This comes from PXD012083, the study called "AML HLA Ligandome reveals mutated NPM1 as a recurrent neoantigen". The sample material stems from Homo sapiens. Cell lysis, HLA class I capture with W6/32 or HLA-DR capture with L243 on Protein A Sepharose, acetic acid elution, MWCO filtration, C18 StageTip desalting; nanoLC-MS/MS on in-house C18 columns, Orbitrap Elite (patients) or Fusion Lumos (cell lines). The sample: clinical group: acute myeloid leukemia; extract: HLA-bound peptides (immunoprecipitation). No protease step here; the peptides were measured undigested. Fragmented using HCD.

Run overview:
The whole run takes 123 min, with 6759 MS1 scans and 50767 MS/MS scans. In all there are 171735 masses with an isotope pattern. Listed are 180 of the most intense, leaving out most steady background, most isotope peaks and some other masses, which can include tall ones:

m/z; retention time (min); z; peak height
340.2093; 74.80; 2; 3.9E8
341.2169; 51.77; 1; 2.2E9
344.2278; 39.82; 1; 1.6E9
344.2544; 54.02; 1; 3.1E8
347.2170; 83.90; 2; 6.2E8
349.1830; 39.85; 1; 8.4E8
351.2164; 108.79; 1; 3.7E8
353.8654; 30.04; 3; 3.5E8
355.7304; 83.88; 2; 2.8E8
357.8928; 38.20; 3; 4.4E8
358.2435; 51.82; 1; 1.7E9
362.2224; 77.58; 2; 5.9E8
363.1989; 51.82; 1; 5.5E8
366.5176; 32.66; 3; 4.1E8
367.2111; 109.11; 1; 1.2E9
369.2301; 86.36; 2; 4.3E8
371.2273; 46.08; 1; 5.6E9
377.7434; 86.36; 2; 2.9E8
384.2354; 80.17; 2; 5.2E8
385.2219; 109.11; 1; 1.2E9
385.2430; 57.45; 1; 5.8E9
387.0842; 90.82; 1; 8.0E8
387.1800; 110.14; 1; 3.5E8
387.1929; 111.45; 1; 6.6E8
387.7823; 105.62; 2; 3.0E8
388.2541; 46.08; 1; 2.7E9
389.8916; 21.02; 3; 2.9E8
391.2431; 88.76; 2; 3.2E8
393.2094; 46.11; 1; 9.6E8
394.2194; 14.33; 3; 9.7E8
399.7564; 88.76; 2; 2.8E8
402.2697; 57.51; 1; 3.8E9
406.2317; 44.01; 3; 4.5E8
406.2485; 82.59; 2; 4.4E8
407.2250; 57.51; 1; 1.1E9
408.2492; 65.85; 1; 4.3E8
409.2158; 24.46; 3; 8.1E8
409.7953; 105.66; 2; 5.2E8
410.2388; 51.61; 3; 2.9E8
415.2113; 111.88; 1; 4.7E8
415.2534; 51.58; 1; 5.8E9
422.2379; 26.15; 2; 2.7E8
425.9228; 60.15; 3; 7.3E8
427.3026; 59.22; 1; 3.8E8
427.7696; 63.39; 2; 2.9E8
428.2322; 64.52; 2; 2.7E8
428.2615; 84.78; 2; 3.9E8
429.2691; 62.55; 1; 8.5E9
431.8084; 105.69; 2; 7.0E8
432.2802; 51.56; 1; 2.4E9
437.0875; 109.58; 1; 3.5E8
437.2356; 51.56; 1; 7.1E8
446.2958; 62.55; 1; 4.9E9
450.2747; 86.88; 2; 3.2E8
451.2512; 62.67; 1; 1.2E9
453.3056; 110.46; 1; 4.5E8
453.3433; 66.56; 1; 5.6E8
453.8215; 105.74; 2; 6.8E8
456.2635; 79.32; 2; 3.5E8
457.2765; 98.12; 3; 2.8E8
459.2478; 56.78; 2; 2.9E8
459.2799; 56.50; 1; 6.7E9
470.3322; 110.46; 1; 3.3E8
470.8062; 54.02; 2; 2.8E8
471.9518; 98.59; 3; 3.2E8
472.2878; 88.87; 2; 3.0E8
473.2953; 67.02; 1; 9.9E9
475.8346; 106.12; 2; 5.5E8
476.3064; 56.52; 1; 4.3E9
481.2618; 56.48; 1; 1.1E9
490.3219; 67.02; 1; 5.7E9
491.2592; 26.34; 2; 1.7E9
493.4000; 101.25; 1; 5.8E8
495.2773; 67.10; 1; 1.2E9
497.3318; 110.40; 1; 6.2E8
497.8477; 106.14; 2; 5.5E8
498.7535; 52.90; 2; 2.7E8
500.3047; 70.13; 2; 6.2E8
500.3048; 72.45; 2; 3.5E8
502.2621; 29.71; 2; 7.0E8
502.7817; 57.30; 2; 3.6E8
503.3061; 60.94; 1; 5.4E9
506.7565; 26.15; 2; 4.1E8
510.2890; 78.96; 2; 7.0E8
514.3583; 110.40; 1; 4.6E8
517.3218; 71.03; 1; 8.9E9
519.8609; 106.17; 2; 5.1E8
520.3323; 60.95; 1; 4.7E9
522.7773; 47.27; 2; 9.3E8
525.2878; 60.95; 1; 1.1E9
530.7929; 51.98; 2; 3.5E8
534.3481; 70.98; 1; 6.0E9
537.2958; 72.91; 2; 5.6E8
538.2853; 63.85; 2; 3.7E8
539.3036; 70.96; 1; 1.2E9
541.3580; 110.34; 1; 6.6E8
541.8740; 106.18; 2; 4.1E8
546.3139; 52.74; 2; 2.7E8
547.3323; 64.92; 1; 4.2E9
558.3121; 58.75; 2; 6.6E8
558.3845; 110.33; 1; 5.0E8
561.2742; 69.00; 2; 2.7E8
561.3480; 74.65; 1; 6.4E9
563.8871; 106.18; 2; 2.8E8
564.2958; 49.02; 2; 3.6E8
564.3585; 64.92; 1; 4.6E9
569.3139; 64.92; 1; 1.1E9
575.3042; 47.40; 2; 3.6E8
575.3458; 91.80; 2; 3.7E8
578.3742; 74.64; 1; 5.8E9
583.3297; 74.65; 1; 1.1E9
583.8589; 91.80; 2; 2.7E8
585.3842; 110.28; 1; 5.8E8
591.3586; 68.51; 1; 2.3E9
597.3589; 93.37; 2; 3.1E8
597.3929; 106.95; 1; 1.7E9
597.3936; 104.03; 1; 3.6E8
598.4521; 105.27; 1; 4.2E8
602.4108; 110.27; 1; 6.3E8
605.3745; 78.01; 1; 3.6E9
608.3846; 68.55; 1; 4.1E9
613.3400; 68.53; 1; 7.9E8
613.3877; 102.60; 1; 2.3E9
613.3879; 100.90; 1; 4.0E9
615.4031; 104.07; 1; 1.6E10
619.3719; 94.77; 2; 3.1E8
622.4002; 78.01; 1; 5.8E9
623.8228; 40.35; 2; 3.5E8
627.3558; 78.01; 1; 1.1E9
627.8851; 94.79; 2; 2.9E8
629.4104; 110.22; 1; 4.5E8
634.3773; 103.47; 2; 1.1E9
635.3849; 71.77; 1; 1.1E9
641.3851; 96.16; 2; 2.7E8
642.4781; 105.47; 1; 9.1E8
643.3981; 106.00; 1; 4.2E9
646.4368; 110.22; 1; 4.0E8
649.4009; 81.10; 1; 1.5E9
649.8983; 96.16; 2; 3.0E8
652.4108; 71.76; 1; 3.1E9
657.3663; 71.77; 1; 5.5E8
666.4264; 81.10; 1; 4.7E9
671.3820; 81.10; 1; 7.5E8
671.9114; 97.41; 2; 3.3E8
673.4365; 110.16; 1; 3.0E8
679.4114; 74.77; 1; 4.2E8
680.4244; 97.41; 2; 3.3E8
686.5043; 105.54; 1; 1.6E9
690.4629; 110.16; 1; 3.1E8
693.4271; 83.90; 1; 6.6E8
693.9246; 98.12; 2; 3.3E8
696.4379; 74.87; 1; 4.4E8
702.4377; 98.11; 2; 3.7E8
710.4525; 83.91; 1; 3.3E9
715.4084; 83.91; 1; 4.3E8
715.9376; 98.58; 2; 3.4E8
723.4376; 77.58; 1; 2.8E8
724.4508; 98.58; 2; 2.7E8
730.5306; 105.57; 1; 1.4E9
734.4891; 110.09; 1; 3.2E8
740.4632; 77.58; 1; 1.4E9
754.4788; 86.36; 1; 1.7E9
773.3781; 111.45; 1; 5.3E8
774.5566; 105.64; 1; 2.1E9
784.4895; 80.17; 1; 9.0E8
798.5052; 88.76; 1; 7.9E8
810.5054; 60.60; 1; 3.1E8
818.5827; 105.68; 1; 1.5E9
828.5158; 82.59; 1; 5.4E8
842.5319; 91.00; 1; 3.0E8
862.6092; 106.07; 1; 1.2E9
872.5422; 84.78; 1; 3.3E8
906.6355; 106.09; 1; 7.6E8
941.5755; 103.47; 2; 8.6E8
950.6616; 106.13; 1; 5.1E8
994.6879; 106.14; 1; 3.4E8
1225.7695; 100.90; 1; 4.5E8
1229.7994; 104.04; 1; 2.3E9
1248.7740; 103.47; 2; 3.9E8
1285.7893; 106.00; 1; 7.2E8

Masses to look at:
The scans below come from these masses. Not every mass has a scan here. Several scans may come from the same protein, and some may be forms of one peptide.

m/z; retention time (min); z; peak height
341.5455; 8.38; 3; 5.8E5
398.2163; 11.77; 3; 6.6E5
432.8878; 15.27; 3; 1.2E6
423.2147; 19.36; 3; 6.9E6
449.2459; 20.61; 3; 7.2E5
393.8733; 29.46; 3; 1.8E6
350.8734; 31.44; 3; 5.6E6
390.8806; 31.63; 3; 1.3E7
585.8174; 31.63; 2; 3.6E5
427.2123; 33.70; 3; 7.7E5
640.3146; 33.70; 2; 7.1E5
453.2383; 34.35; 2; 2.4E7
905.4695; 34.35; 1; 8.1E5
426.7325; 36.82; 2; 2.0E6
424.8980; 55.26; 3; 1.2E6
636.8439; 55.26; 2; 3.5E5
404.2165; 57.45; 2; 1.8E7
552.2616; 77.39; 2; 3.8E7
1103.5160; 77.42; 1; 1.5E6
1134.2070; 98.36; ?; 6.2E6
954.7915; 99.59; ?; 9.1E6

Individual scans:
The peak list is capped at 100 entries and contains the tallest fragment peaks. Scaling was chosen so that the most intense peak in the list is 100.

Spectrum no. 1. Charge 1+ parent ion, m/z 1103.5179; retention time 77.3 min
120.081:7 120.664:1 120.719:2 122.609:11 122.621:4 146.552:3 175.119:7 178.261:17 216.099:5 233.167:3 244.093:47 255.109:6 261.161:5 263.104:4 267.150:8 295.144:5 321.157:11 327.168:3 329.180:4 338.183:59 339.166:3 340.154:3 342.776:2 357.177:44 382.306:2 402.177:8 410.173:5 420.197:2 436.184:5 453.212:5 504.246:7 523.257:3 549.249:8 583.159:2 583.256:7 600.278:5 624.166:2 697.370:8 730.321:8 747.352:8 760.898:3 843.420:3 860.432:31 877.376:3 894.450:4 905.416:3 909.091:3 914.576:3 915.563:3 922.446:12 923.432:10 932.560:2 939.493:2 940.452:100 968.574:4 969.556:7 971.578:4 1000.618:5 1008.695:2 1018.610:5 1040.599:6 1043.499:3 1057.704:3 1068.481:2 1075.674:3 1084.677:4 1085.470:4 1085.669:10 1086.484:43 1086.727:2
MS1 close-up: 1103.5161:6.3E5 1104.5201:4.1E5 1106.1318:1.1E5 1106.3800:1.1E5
Labelled peaks: 338.183 [y2 +RY] | 453.212 [y3 +D] | 600.278 [y4 +F] | 747.352 [y5 +F] | 860.432 [y6 +I] | 244.093 [b2 +NE] | 357.177 [b3 +I] | 504.246 [b4 +F] | 922.446 [b7 +FDR] | 583.256 [y4-NH3] | 730.321 [y5-NH3] | 905.416 [b7-NH3] | 216.099 [a2] | 329.180 [a3] | 894.450 [a7] | 1086.484 [precursor-NH3] | 233.167 [int(IF-CO)] | 261.161 [int(IF)] | 263.104 [int(FD)] | 267.150 [int(FF-CO)] | 295.144 [int(FF)] | 410.173 [int(FFD)] | 523.257 [int(IFFD)] | 120.081 [imm. F]
Rank 1: NEIFFDRY, probability 0.99
Source protein: DNA replication licensing factor MCM4 (MCM4, P33991)

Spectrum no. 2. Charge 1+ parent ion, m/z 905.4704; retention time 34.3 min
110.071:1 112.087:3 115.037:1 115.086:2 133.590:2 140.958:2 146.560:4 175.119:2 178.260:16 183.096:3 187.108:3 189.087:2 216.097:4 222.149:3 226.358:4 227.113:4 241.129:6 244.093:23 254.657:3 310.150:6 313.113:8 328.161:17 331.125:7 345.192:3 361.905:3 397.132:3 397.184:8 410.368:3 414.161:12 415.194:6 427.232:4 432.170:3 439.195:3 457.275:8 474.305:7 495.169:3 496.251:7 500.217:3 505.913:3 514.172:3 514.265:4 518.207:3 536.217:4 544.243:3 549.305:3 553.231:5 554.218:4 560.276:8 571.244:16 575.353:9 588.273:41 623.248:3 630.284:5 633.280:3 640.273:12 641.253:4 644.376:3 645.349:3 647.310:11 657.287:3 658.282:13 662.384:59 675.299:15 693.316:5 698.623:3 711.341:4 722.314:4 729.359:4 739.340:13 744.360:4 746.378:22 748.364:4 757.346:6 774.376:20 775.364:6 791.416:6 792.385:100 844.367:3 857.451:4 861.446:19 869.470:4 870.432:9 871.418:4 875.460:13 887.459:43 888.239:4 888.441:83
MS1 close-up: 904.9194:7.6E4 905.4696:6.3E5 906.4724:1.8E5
Labelled peaks: 474.305 [y4] | 575.353 [y5 +T] | 662.384 [y6 +S] | 791.416 [y7 +E] | 244.093 [b2 +NE] | 331.125 [b3 +S] | 432.170 [b4 +T] | 588.273 [b5 +R] | 675.299 [b6 +S] | 774.376 [b7 +V] | 457.275 [y4-NH3] | 644.376 [y6-H2O] | 645.349 [y6-NH3] | 414.161 [b4-H2O] | 571.244 [b5-NH3] | 657.287 [b6-H2O] | 658.282 [b6-NH3] | 757.346 [b7-NH3] | 216.097 [a2] | 560.276 [a5] | 647.310 [a6] | 746.378 [a7] | 887.459 [precursor-H2O] | 888.441 [precursor-NH3] | 187.108 [int(SV)] | 189.087 [int(ST)] | 112.087 [imm. R-NH3]
Rank 1: NESTRSVL, probability 0.99
Source protein: DNA replication licensing factor MCM4 (MCM4, P33991)

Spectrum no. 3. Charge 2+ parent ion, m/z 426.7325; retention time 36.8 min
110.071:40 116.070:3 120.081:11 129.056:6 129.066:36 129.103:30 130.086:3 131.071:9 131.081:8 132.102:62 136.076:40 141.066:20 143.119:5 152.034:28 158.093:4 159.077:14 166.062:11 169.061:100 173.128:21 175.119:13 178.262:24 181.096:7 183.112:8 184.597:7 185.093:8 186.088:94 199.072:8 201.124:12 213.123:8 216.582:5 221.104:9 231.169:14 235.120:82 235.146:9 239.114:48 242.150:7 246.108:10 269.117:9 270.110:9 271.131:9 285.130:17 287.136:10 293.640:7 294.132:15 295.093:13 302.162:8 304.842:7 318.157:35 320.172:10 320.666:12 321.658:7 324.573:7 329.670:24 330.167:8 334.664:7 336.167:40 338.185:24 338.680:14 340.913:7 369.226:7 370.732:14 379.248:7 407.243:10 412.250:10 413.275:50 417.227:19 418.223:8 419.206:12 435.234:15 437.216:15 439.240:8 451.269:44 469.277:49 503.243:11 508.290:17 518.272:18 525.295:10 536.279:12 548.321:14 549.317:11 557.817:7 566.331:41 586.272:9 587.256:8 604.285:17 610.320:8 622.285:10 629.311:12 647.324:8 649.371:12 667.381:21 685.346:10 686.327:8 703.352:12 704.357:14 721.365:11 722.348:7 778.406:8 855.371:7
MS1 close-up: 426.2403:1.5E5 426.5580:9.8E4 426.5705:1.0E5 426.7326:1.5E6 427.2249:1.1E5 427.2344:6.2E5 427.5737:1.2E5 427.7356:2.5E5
Labelled peaks: 132.102 [y1 +I] | 231.169 [y2 +V] | 469.277 [y4 +HT] | 235.146 [y4^2] | 566.331 [y5 +P] | 667.381 [y6 +T] | 186.088 [b2 +GQ] | 287.136 [b3 +T] | 721.365 [b7] | 451.269 [y4-H2O] | 548.321 [y5-H2O] | 649.371 [y6-H2O] | 778.406 [y7-NH3] | 169.061 [b2-NH3] | 270.110 [b3-NH3] | 503.243 [b5-H2O] | 604.285 [b6-H2O] | 703.352 [b7-H2O] | 158.093 [a2] | 418.223 [precursor-NH3^2] | 318.157 [int(TPH-H2O)] | 320.172 [int(HTV-H2O)] | 336.167 [int(TPH)] | 338.185 [int(HTV)] | 435.234 [int(PHTV)] | 437.216 [int(TPHT)] | 110.071 [imm. H]
Rank 1: GQTPHTVI, probability 0.98
Source protein: DNA replication licensing factor MCM4 (MCM4, P33991)

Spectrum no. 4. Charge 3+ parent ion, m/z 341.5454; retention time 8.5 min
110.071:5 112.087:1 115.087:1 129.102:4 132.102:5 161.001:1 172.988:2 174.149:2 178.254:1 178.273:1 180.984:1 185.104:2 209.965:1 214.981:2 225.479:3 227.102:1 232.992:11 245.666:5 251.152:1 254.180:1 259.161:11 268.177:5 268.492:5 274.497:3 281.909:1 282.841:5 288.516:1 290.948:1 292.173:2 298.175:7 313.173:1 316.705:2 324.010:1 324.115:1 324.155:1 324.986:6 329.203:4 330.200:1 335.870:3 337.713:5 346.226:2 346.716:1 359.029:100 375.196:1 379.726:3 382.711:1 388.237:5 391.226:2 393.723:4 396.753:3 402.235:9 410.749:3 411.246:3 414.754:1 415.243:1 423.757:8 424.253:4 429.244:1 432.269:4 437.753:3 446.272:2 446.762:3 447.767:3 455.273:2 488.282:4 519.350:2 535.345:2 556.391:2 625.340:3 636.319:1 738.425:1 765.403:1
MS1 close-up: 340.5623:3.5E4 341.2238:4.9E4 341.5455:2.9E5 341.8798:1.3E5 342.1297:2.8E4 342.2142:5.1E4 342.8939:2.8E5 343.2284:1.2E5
Labelled peaks: 132.102 [y1 +L] | 488.282 [y4 +REA] | 625.340 [y5 +H] | 313.173 [y5^2] | 738.425 [y6 +L] | 447.767 [y7^2 +R] | 535.345 [b4] | 268.177 [b4^2] | 346.226 [b5^2 +R] | 410.749 [b6^2 +E] | 446.272 [b7^2 +A] | 337.713 [b5-NH3^2] | 402.235 [b6-NH3^2] | 437.753 [b7-NH3^2] | 335.870 [precursor-NH3^3] | 110.071 [imm. H] | 112.087 [imm. R-NH3]
Rank 1: KRLHREAL, probability 0.99
Source protein: DNA replication licensing factor MCM4 (MCM4, P33991)

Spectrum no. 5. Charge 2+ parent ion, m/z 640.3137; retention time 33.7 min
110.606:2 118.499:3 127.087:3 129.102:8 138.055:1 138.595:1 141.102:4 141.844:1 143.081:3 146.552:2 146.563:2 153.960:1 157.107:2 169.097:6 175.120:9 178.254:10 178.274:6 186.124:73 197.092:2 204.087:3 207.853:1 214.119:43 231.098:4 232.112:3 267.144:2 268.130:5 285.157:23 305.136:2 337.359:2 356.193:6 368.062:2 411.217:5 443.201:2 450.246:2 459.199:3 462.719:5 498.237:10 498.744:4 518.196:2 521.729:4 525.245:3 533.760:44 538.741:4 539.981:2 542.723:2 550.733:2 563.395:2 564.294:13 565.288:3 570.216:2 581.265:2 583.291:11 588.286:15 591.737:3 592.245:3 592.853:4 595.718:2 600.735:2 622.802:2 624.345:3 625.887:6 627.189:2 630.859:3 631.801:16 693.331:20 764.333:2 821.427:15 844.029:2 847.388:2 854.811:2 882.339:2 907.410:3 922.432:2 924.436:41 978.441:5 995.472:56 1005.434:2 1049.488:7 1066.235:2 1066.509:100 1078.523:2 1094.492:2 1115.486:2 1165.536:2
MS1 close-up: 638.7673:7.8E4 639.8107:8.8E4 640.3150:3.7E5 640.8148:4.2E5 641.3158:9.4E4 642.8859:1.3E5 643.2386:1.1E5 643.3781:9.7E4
Labelled peaks: 175.120 [y1 +R] | 450.246 [y3 +FQ] | 564.294 [y4 +N] | 693.331 [y5 +E] | 821.427 [y6 +K] | 411.217 [y6^2] | 924.436 [y7 +C] | 462.719 [y7^2] | 995.472 [y8 +A] | 498.237 [y8^2] | 1066.509 [y9 +A] | 533.760 [y9^2] | 583.291 [y10^2 +V] | 214.119 [b2 +NV] | 285.157 [b3 +A] | 356.193 [b4 +A] | 459.199 [b5 +C] | 157.107 [y1-H2O] | 907.410 [y7-NH3] | 978.441 [y8-NH3] | 1049.488 [y9-NH3] | 525.245 [y9-NH3^2] | 197.092 [b2-NH3] | 267.144 [b3-H2O] | 268.130 [b3-NH3] | 186.124 [a2] | 631.801 [precursor-NH3^2] | 143.081 [int(AA)] | 232.112 [int(CK)]
Rank 1: NVAACKENFQR, probability 0.99
Source protein: DNA replication licensing factor MCM4 (MCM4, P33991)

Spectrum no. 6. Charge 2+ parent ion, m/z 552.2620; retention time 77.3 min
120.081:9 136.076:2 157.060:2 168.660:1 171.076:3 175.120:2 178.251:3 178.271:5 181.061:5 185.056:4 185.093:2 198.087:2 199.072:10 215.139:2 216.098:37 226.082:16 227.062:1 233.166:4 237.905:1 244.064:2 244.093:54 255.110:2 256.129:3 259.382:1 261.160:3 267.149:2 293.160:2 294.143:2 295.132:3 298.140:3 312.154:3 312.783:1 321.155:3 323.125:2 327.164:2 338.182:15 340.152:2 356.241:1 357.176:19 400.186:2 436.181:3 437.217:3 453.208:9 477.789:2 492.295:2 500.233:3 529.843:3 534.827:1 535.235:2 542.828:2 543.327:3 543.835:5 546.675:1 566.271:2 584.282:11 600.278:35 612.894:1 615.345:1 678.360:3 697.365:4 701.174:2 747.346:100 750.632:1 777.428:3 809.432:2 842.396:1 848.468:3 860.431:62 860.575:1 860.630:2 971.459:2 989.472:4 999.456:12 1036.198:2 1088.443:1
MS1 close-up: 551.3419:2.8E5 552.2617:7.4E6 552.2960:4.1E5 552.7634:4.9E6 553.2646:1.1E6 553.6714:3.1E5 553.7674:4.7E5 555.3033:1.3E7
Same neutral mass as scan 1, at another charge and at about the same time. The peaks in common include that scan's b2, b3, y2, y3, y4, y5 and y6.
Labelled peaks: 338.182 [y2 +RY] | 453.208 [y3 +D] | 600.278 [y4 +F] | 747.346 [y5 +F] | 860.431 [y6 +I] | 989.472 [y7 +E] | 244.093 [b2 +NE] | 357.176 [b3 +I] | 321.155 [y2-NH3] | 436.181 [y3-NH3] | 971.459 [y7-H2O] | 226.082 [b2-H2O] | 340.152 [b3-NH3] | 216.098 [a2] | 233.166 [int(IF-CO)] | 261.160 [int(IF)] | 566.271 [int(FFDR)] | 120.081 [imm. F] | 136.076 [imm. Y]
Rank 1: NEIFFDRY, probability 0.99
Source protein: DNA replication licensing factor MCM4 (MCM4, P33991)

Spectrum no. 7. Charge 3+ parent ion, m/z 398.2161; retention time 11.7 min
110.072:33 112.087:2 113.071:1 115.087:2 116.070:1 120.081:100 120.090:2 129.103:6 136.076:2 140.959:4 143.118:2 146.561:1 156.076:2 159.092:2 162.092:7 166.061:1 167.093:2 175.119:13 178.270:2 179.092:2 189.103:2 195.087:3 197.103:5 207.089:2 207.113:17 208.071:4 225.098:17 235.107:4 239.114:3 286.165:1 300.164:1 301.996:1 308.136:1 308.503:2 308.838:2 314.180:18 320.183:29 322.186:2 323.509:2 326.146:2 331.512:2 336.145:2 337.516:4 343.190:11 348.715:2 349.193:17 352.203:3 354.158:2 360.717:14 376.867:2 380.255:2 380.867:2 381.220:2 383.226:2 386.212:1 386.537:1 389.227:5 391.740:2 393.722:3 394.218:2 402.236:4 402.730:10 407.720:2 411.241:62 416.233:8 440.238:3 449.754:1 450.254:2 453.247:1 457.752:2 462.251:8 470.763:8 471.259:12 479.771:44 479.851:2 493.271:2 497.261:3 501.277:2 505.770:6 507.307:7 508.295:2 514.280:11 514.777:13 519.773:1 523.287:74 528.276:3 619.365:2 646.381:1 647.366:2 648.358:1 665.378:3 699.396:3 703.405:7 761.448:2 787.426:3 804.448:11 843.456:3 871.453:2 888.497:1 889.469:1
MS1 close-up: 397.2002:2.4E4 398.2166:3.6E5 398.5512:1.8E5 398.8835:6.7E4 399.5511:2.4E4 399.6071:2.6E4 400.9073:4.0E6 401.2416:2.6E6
Labelled peaks: 175.119 [y1 +R] | 322.186 [y2 +F] | 507.307 [y4 +GK] | 360.717 [y6^2 +GR] | 411.241 [y7^2 +T] | 479.771 [y8^2 +H] | 320.183 [y8^3] | 523.287 [y9^2 +S] | 349.193 [y9^3] | 235.107 [b2 +FS] | 871.453 [b8] | 646.381 [y5-NH3] | 703.405 [y6-NH3] | 352.203 [y6-NH3^2] | 804.448 [y7-NH3] | 402.236 [y7-H2O^2] | 402.730 [y7-NH3^2] | 470.763 [y8-H2O^2] | 471.259 [y8-NH3^2] | 514.280 [y9-H2O^2] | 514.777 [y9-NH3^2] | 354.158 [b3-H2O] | 207.113 [a2] | 843.456 [a8] | 197.103 [int(SH-CO)] | 207.089 [int(SH-H2O)] | 225.098 [int(SH)] | 239.114 [int(HT)] | 308.136 [int(SHT-H2O)] | 326.146 [int(SHT)] | 110.072 [imm. H] | 112.087 [imm. R-NH3] | 120.081 [imm. F]
Rank 1: FSHTGRGKFR, probability 0.99
Source protein: DNA replication licensing factor MCM4 (MCM4, P33991)

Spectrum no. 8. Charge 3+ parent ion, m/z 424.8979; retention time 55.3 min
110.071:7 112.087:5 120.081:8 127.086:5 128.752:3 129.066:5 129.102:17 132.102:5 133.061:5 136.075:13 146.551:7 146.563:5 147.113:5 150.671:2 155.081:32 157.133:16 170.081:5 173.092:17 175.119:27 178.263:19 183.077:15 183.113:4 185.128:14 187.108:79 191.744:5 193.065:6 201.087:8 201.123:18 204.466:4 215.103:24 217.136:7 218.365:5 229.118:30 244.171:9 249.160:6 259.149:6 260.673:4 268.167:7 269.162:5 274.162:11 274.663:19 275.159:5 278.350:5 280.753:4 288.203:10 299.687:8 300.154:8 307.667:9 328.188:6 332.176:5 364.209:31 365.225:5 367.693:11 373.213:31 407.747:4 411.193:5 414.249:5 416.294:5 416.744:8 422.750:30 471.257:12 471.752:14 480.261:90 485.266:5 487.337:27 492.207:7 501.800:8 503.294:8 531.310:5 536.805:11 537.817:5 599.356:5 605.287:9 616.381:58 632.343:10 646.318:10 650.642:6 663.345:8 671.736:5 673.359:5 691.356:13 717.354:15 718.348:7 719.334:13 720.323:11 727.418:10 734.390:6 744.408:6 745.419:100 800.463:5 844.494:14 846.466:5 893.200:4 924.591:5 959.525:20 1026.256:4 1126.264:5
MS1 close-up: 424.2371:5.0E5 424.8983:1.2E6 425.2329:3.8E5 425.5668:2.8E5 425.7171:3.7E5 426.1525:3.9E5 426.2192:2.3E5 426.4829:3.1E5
Labelled peaks: 132.102 [y1 +L] | 288.203 [y2 +R] | 416.294 [y3 +K] | 487.337 [y4 +A] | 244.171 [y4^2] | 616.381 [y5 +E] | 745.419 [y6 +E] | 373.213 [y6^2] | 844.494 [y7 +V] | 422.750 [y7^2] | 959.525 [y8 +D] | 480.261 [y8^2] | 536.805 [y9^2 +I] | 201.087 [b2 +EA] | 599.356 [y5-NH3] | 299.687 [y5-H2O^2] | 727.418 [y6-H2O] | 364.209 [y6-H2O^2] | 471.257 [y8-H2O^2] | 471.752 [y8-NH3^2] | 183.077 [b2-H2O] | 411.193 [b4-H2O] | 173.092 [a2] | 157.133 [int(AI-CO)] | 185.128 [int(AI)] | 187.108 [int(DV-CO)] | 201.123 [int(ID-CO)] | 215.103 [int(DV)] | 229.118 [int(ID)] | 300.154 [int(AID)] | 328.188 [int(IDV)] | 112.087 [imm. R-NH3]
Rank 1: EAIDVEEAKRL, probability 0.99
Source protein: DNA replication licensing factor MCM4 (MCM4, P33991)

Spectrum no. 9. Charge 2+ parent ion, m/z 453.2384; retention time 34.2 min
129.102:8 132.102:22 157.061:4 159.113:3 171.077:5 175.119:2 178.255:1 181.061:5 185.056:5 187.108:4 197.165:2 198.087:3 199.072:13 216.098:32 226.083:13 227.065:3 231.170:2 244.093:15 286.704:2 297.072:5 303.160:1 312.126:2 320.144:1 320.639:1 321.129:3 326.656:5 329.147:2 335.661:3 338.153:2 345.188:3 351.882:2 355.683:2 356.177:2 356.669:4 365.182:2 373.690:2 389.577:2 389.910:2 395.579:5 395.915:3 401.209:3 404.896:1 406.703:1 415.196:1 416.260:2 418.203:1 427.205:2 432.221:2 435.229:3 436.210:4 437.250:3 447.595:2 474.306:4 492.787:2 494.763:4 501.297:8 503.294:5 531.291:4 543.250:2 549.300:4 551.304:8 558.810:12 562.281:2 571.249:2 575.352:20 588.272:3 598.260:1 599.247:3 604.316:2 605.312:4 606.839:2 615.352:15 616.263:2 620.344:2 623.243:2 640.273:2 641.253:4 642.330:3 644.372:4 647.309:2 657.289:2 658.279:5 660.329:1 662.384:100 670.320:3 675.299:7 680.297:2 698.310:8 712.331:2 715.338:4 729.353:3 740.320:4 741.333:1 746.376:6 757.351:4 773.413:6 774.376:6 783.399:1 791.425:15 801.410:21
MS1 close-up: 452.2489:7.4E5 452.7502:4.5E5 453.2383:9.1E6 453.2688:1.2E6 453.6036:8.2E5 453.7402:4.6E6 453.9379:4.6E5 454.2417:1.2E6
The same neutral mass as scan 2, at another charge and at about the same time. Recurring here: scan 2's b2, b5, b6, b7, y4, y5, y6 and y7.
Labelled peaks: 132.102 [y1 +L] | 231.170 [y2 +V] | 474.306 [y4 +RS] | 575.352 [y5 +T] | 662.384 [y6 +S] | 791.425 [y7 +E] | 244.093 [b2 +NE] | 588.272 [b5 +STR] | 675.299 [b6 +S] | 338.153 [b6^2] | 774.376 [b7 +V] | 644.372 [y6-H2O] | 773.413 [y7-H2O] | 226.083 [b2-H2O] | 227.065 [b2-NH3] | 571.249 [b5-NH3] | 657.289 [b6-H2O] | 658.279 [b6-NH3] | 329.147 [b6-H2O^2] | 757.351 [b7-NH3] | 216.098 [a2] | 647.309 [a6] | 746.376 [a7] | 159.113 [int(SV-CO)] | 187.108 [int(SV)] | 345.188 [int(STR)] | 432.221 [int(STRS)]
Rank 1: NESTRSVL, probability 0.99
Source protein: DNA replication licensing factor MCM4 (MCM4, P33991)

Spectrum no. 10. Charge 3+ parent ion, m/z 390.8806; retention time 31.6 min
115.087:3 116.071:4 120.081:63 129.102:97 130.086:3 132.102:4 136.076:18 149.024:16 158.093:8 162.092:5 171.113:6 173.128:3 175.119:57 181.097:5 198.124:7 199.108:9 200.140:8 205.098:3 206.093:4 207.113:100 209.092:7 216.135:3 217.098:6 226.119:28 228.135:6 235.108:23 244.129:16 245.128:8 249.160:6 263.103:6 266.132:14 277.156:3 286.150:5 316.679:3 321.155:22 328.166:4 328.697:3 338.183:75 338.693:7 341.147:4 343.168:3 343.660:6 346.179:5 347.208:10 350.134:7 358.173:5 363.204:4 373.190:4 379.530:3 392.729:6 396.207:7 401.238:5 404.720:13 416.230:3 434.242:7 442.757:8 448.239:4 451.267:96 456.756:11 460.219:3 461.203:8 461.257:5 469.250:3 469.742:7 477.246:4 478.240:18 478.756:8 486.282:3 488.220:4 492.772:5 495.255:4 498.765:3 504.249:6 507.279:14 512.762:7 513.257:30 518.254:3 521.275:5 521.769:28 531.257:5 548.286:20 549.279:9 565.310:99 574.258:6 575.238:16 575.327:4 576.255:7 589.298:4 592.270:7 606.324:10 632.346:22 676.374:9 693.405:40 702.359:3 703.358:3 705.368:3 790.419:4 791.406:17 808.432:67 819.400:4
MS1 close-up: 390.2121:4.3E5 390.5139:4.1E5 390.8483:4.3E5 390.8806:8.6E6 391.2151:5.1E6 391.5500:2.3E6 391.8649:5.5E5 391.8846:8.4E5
Labelled peaks: 175.119 [y1 +R] | 338.183 [y2 +Y] | 451.267 [y3 +L] | 565.310 [y4 +N] | 693.405 [y5 +K] | 347.208 [y5^2] | 808.432 [y6 +D] | 404.720 [y6^2] | 521.769 [y8^2 +SF] | 216.135 [b2 +KS] | 363.204 [b3 +F] | 606.324 [b5 +DK] | 498.765 [b8^2 +NLY] | 158.093 [y1-NH3] | 321.155 [y2-NH3] | 434.242 [y3-NH3] | 548.286 [y4-NH3] | 676.374 [y5-NH3] | 338.693 [y5-NH3^2] | 790.419 [y6-H2O] | 791.406 [y6-NH3] | 396.207 [y6-NH3^2] | 469.250 [y7-H2O^2] | 469.742 [y7-NH3^2] | 512.762 [y8-H2O^2] | 513.257 [y8-NH3^2] | 198.124 [b2-H2O] | 199.108 [b2-NH3] | 346.179 [b3-NH3] | 460.219 [b4-H2O] | 461.203 [b4-NH3] | 589.298 [b5-NH3] | 702.359 [b6-H2O] | 200.140 [int(NL-CO)] | 207.113 [int(SF-CO)] | 217.098 [int(SF-H2O)] | 228.135 [int(NL)] | 235.108 [int(SF)] | 244.129 [int(DK)] | 249.160 [int(LY-CO)] | 263.103 [int(FD)] | 277.156 [int(LY)] | 350.134 [int(SFD)] | 358.173 [int(DKN)] | 120.081 [imm. F] | 136.076 [imm. Y]
Rank 1: KSFDKNLYR, probability 0.99
Source protein: DNA replication licensing factor MCM4 (MCM4, P33991)

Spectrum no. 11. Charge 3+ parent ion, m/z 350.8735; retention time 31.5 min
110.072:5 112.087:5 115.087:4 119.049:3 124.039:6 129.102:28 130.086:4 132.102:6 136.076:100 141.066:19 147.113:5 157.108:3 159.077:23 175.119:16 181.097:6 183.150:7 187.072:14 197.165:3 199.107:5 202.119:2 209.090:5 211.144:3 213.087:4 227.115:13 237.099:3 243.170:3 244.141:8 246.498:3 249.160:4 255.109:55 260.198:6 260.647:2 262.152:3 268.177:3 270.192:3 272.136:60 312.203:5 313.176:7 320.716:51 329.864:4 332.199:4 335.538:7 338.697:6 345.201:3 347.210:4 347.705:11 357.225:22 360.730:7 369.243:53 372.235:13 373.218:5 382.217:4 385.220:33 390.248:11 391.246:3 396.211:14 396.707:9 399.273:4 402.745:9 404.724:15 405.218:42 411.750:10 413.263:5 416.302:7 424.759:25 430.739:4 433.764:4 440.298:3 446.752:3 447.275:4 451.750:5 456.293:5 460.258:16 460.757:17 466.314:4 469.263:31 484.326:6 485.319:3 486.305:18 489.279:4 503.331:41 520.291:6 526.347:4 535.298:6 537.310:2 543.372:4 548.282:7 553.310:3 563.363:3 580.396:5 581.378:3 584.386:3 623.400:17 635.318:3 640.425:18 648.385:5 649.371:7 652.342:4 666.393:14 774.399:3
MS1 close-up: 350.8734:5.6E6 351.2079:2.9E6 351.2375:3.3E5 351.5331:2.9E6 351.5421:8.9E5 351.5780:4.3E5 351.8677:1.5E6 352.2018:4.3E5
Labelled peaks: 132.102 [y1 +I] | 260.198 [y2 +K] | 416.302 [y3 +R] | 503.331 [y4 +S] | 666.393 [y5 +Y] | 390.248 [y6^2 +L] | 272.136 [b2 +DR] | 385.220 [b3 +L] | 548.282 [b4 +Y] | 635.318 [b5 +S] | 396.211 [b6^2 +R] | 460.258 [b7^2 +K] | 243.170 [y2-NH3] | 399.273 [y3-NH3] | 485.319 [y4-H2O] | 486.305 [y4-NH3] | 648.385 [y5-H2O] | 649.371 [y5-NH3] | 255.109 [b2-NH3] | 774.399 [b6-NH3] | 451.750 [b7-NH3^2] | 244.141 [a2] | 357.225 [a3] | 520.291 [a4] | 345.201 [precursor-NH3^3] | 270.192 [int(RL)] | 372.235 [int(SRK)] | 535.298 [int(YSRK)] | 112.087 [imm. R-NH3] | 136.076 [imm. Y] | 460.757 [b7^2+i]
Rank 1: DRLYSRKI, probability 0.99
Source protein: Dual E2 ubiquitin-conjugating enzyme/E3 ubiquitin-protein ligase BIRC6 (BIRC6, Q9NR09)

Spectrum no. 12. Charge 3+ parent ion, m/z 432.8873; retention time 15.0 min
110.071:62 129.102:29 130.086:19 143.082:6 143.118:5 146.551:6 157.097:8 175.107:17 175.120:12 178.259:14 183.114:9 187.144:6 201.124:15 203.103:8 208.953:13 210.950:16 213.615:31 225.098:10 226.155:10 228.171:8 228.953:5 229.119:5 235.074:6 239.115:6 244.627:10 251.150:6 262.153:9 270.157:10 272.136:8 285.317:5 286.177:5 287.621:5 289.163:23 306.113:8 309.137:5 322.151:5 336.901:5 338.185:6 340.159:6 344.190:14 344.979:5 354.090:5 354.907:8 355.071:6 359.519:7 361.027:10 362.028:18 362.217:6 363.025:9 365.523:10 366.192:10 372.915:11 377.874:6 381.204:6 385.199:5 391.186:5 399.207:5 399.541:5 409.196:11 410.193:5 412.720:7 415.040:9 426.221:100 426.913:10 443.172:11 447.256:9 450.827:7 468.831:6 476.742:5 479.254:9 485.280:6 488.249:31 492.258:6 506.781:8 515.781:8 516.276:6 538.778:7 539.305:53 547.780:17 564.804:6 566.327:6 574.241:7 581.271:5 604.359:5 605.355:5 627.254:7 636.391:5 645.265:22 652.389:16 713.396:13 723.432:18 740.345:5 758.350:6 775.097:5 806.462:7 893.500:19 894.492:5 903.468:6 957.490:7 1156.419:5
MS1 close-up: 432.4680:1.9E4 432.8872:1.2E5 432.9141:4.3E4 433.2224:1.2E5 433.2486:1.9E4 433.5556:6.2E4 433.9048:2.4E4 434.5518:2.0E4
Labelled peaks: 175.120 [y1 +R] | 289.163 [y2 +N] | 426.221 [y3 +H] | 213.615 [y3^2] | 539.305 [y4 +I] | 270.157 [y4^2] | 652.389 [y5 +L] | 723.432 [y6 +A] | 362.217 [y6^2] | 957.490 [y8 +SM(+15.99)] | 479.254 [y8^2] | 547.780 [y9^2 +H] | 365.523 [y9^3] | 399.207 [y10^3 +T] | 203.103 [b2 +TT] | 340.159 [b3 +H] | 287.621 [b5^2 +SM(+15.99)] | 645.265 [b6 +A] | 758.350 [b7 +L] | 272.136 [y2-NH3] | 409.196 [y3-NH3] | 806.462 [y7-CH4SO] | 893.500 [y8-CH4SO] | 515.781 [y9-CH4SO^2] | 538.778 [y9-H2O^2] | 322.151 [b3-H2O] | 581.271 [b6-CH4SO] | 627.254 [b6-H2O] | 740.345 [b7-H2O] | 175.107 [a2] | 225.098 [int(HS)] | 235.074 [int(SM(+15.99))] | 239.115 [int(TH)] | 251.150 [int(IH)] | 306.113 [int(SM(+15.99)A)] | 443.172 [int(HSM(+15.99)A)] | 110.071 [imm. H] | 399.541 [y10^3+i]
Rank 1: TTHSM(+15.99)ALIHNR, probability 0.99
Source protein: DNA replication licensing factor MCM4 (MCM4, P33991)

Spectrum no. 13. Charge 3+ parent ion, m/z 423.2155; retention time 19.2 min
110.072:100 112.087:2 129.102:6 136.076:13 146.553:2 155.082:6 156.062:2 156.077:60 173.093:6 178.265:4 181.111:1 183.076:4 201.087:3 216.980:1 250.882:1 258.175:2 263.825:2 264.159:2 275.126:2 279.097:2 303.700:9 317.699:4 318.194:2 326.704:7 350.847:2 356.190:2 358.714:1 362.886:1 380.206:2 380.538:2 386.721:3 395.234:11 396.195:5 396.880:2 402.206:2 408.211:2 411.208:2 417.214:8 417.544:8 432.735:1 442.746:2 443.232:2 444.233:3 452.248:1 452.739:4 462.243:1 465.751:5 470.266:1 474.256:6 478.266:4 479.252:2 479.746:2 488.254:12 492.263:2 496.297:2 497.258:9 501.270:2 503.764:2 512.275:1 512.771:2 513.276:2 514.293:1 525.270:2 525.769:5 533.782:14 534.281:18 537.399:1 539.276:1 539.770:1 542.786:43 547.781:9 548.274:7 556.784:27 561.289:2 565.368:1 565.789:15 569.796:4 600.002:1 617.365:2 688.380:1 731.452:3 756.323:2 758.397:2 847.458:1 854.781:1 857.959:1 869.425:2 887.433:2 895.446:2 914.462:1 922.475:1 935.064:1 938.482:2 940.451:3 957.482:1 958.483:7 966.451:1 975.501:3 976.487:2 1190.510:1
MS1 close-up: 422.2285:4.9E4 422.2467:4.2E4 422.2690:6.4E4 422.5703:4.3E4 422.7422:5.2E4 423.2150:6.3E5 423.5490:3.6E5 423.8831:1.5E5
Labelled peaks: 156.077 [y1 +H] | 395.234 [y6^2] | 534.281 [y8^2 +YD] | 569.796 [y9^2 +A] | 201.087 [b2 +EA] | 396.195 [b6^2] | 452.739 [b7^2 +L] | 975.501 [b8 +A] | 488.254 [b8^2] | 556.784 [b9^2 +H] | 275.126 [y2-H2O] | 386.721 [y6-NH3^2] | 444.233 [y7-NH3^2] | 525.270 [y8-H2O^2] | 525.769 [y8-NH3^2] | 561.289 [y9-NH3^2] | 183.076 [b2-H2O] | 887.433 [b7-NH3] | 957.482 [b8-H2O] | 958.483 [b8-NH3] | 479.252 [b8-H2O^2] | 479.746 [b8-NH3^2] | 547.781 [b9-H2O^2] | 548.274 [b9-NH3^2] | 173.093 [a2] | 417.214 [precursor-H2O^3] | 417.544 [precursor-NH3^3] | 279.097 [int(YD)] | 110.072 [imm. H] | 112.087 [imm. R-NH3] | 136.076 [imm. Y]
Rank 1: EAYDRRLAHH, probability 0.99
Source protein: DNA replication licensing factor MCM4 (MCM4, P33991)

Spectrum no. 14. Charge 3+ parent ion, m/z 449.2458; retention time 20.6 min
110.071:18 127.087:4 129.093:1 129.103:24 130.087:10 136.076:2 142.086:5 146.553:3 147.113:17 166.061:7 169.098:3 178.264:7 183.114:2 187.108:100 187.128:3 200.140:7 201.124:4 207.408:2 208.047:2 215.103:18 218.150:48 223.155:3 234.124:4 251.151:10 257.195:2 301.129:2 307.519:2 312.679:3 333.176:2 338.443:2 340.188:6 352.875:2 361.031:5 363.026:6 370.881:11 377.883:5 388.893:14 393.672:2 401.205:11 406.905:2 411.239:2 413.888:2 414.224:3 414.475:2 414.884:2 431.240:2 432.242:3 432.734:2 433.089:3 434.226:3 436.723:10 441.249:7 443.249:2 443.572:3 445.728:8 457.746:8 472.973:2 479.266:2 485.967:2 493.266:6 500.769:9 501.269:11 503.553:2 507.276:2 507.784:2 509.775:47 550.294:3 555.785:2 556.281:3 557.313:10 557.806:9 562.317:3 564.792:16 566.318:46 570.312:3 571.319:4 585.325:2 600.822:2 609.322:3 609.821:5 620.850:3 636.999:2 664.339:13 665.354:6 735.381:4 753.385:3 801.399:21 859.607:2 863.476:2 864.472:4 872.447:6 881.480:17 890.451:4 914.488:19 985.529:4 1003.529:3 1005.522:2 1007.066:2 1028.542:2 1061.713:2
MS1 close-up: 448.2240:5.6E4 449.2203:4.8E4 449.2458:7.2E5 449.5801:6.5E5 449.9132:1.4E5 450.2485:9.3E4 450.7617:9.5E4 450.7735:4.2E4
Labelled peaks: 147.113 [y1 +K] | 218.150 [y2 +A] | 333.176 [y3 +D] | 434.226 [y4 +T] | 562.317 [y5 +K] | 881.480 [y7 +YR] | 441.249 [y7^2] | 509.775 [y8^2 +H] | 340.188 [y8^3] | 566.318 [y9^2 +I] | 377.883 [y9^3] | 215.103 [b2 +DV] | 507.276 [b8^2] | 564.792 [b9^2 +D] | 129.103 [y1-H2O] | 130.087 [y1-NH3] | 200.140 [y2-H2O] | 201.124 [y2-NH3] | 863.476 [y7-H2O] | 864.472 [y7-NH3] | 432.242 [y7-H2O^2] | 432.734 [y7-NH3^2] | 500.769 [y8-H2O^2] | 501.269 [y8-NH3^2] | 557.313 [y9-H2O^2] | 557.806 [y9-NH3^2] | 555.785 [b9-H2O^2] | 556.281 [b9-NH3^2] | 187.108 [a2] | 443.249 [precursor-H2O^3] | 443.572 [precursor-NH3^3] | 223.155 [int(IH-CO)] | 251.151 [int(IH)] | 301.129 [int(HY)] | 570.312 [int(IHYR)] | 585.325 [int(HYRK)] | 110.071 [imm. H] | 136.076 [imm. Y]
Rank 1: DVIHYRKTDAK, probability 0.99
Source protein: DNA replication licensing factor MCM4 (MCM4, P33991)

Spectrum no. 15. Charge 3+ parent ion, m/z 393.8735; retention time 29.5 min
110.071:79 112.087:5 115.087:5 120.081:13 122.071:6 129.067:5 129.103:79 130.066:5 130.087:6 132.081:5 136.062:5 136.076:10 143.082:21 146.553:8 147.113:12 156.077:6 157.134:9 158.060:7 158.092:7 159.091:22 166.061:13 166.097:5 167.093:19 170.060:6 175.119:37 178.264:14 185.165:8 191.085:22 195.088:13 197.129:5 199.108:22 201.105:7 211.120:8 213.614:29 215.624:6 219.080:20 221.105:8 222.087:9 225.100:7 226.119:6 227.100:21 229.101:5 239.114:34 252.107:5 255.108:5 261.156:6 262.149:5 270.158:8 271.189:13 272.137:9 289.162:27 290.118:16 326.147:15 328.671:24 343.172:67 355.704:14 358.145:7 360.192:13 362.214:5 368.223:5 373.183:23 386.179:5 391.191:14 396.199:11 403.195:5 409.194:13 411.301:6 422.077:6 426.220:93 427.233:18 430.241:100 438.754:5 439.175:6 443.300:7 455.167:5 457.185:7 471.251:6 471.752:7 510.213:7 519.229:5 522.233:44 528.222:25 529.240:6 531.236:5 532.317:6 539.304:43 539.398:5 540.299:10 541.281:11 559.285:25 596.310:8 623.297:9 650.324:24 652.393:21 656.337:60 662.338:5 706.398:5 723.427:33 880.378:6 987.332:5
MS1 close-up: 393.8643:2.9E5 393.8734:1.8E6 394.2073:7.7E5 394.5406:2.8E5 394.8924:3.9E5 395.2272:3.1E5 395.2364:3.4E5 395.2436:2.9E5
Against scan 12, the neutral mass is about 117.04 Da lighter. Recurring here: scan 12's y2, y3, y3^2, y4, y4^2, y5, y6 and y6^2. Shifted by that mass, divided by the ion's charge: scan 12's b5^2 to 229.101 (b4^2 here), b6 to 528.222 (b5 here), y10^3 to 360.192 (y9^3 here).
Labelled peaks: 175.119 [y1 +R] | 289.162 [y2 +N] | 426.220 [y3 +H] | 213.614 [y3^2] | 539.304 [y4 +I] | 270.158 [y4^2] | 652.393 [y5 +L] | 723.427 [y6 +A] | 362.214 [y6^2] | 471.251 [y8^2 +SM] | 360.192 [y9^3 +H] | 239.114 [b2 +TH] | 326.147 [b3 +S] | 457.185 [b4 +M] | 229.101 [b4^2] | 528.222 [b5 +A] | 158.092 [y1-NH3] | 272.137 [y2-NH3] | 409.194 [y3-NH3] | 706.398 [y6-NH3] | 221.105 [b2-H2O] | 439.175 [b4-H2O] | 510.213 [b5-H2O] | 623.297 [b6-H2O] | 211.120 [a2] | 290.118 [int(SMA)] | 110.071 [imm. H] | 112.087 [imm. R-NH3] | 471.752 [y8^2+i]
Rank 1: THSMALIHNR, probability 0.99
Source protein: DNA replication licensing factor MCM4 (MCM4, P33991)

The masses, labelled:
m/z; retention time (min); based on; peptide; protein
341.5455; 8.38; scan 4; KRLHREAL; MCM4
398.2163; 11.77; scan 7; FSHTGRGKFR; MCM4
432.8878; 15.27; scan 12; TTHSM(+15.99)ALIHNR; MCM4
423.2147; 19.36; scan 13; EAYDRRLAHH; MCM4
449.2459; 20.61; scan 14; DVIHYRKTDAK; MCM4
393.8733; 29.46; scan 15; THSMALIHNR; MCM4
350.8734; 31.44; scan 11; DRLYSRKI; BIRC6
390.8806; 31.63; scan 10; KSFDKNLYR; MCM4
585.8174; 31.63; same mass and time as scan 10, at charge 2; KSFDKNLYR; MCM4
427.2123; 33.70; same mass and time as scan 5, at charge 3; NVAACKENFQR; MCM4
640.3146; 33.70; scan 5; NVAACKENFQR; MCM4
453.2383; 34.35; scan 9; NESTRSVL; MCM4
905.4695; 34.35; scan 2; NESTRSVL; MCM4
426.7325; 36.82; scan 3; GQTPHTVI; MCM4
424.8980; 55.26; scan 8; EAIDVEEAKRL; MCM4
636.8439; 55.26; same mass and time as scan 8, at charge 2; EAIDVEEAKRL; MCM4
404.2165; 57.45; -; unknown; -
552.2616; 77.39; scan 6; NEIFFDRY; MCM4
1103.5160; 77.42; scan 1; NEIFFDRY; MCM4
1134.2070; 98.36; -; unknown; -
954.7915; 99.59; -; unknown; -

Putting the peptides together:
- Scans 1, 2, 3, 4, 5, 6, 7, 8, 9, 10, 12, 13, 14 and 15: 12 peptides of DNA replication licensing factor MCM4 (MCM4, P33991). These scans cover residues 158-168, 216-224, 242-249, 333-343, 364-371, 417-427, 492-501, 580-587, 656-665 and 754-769 of its 863 residues.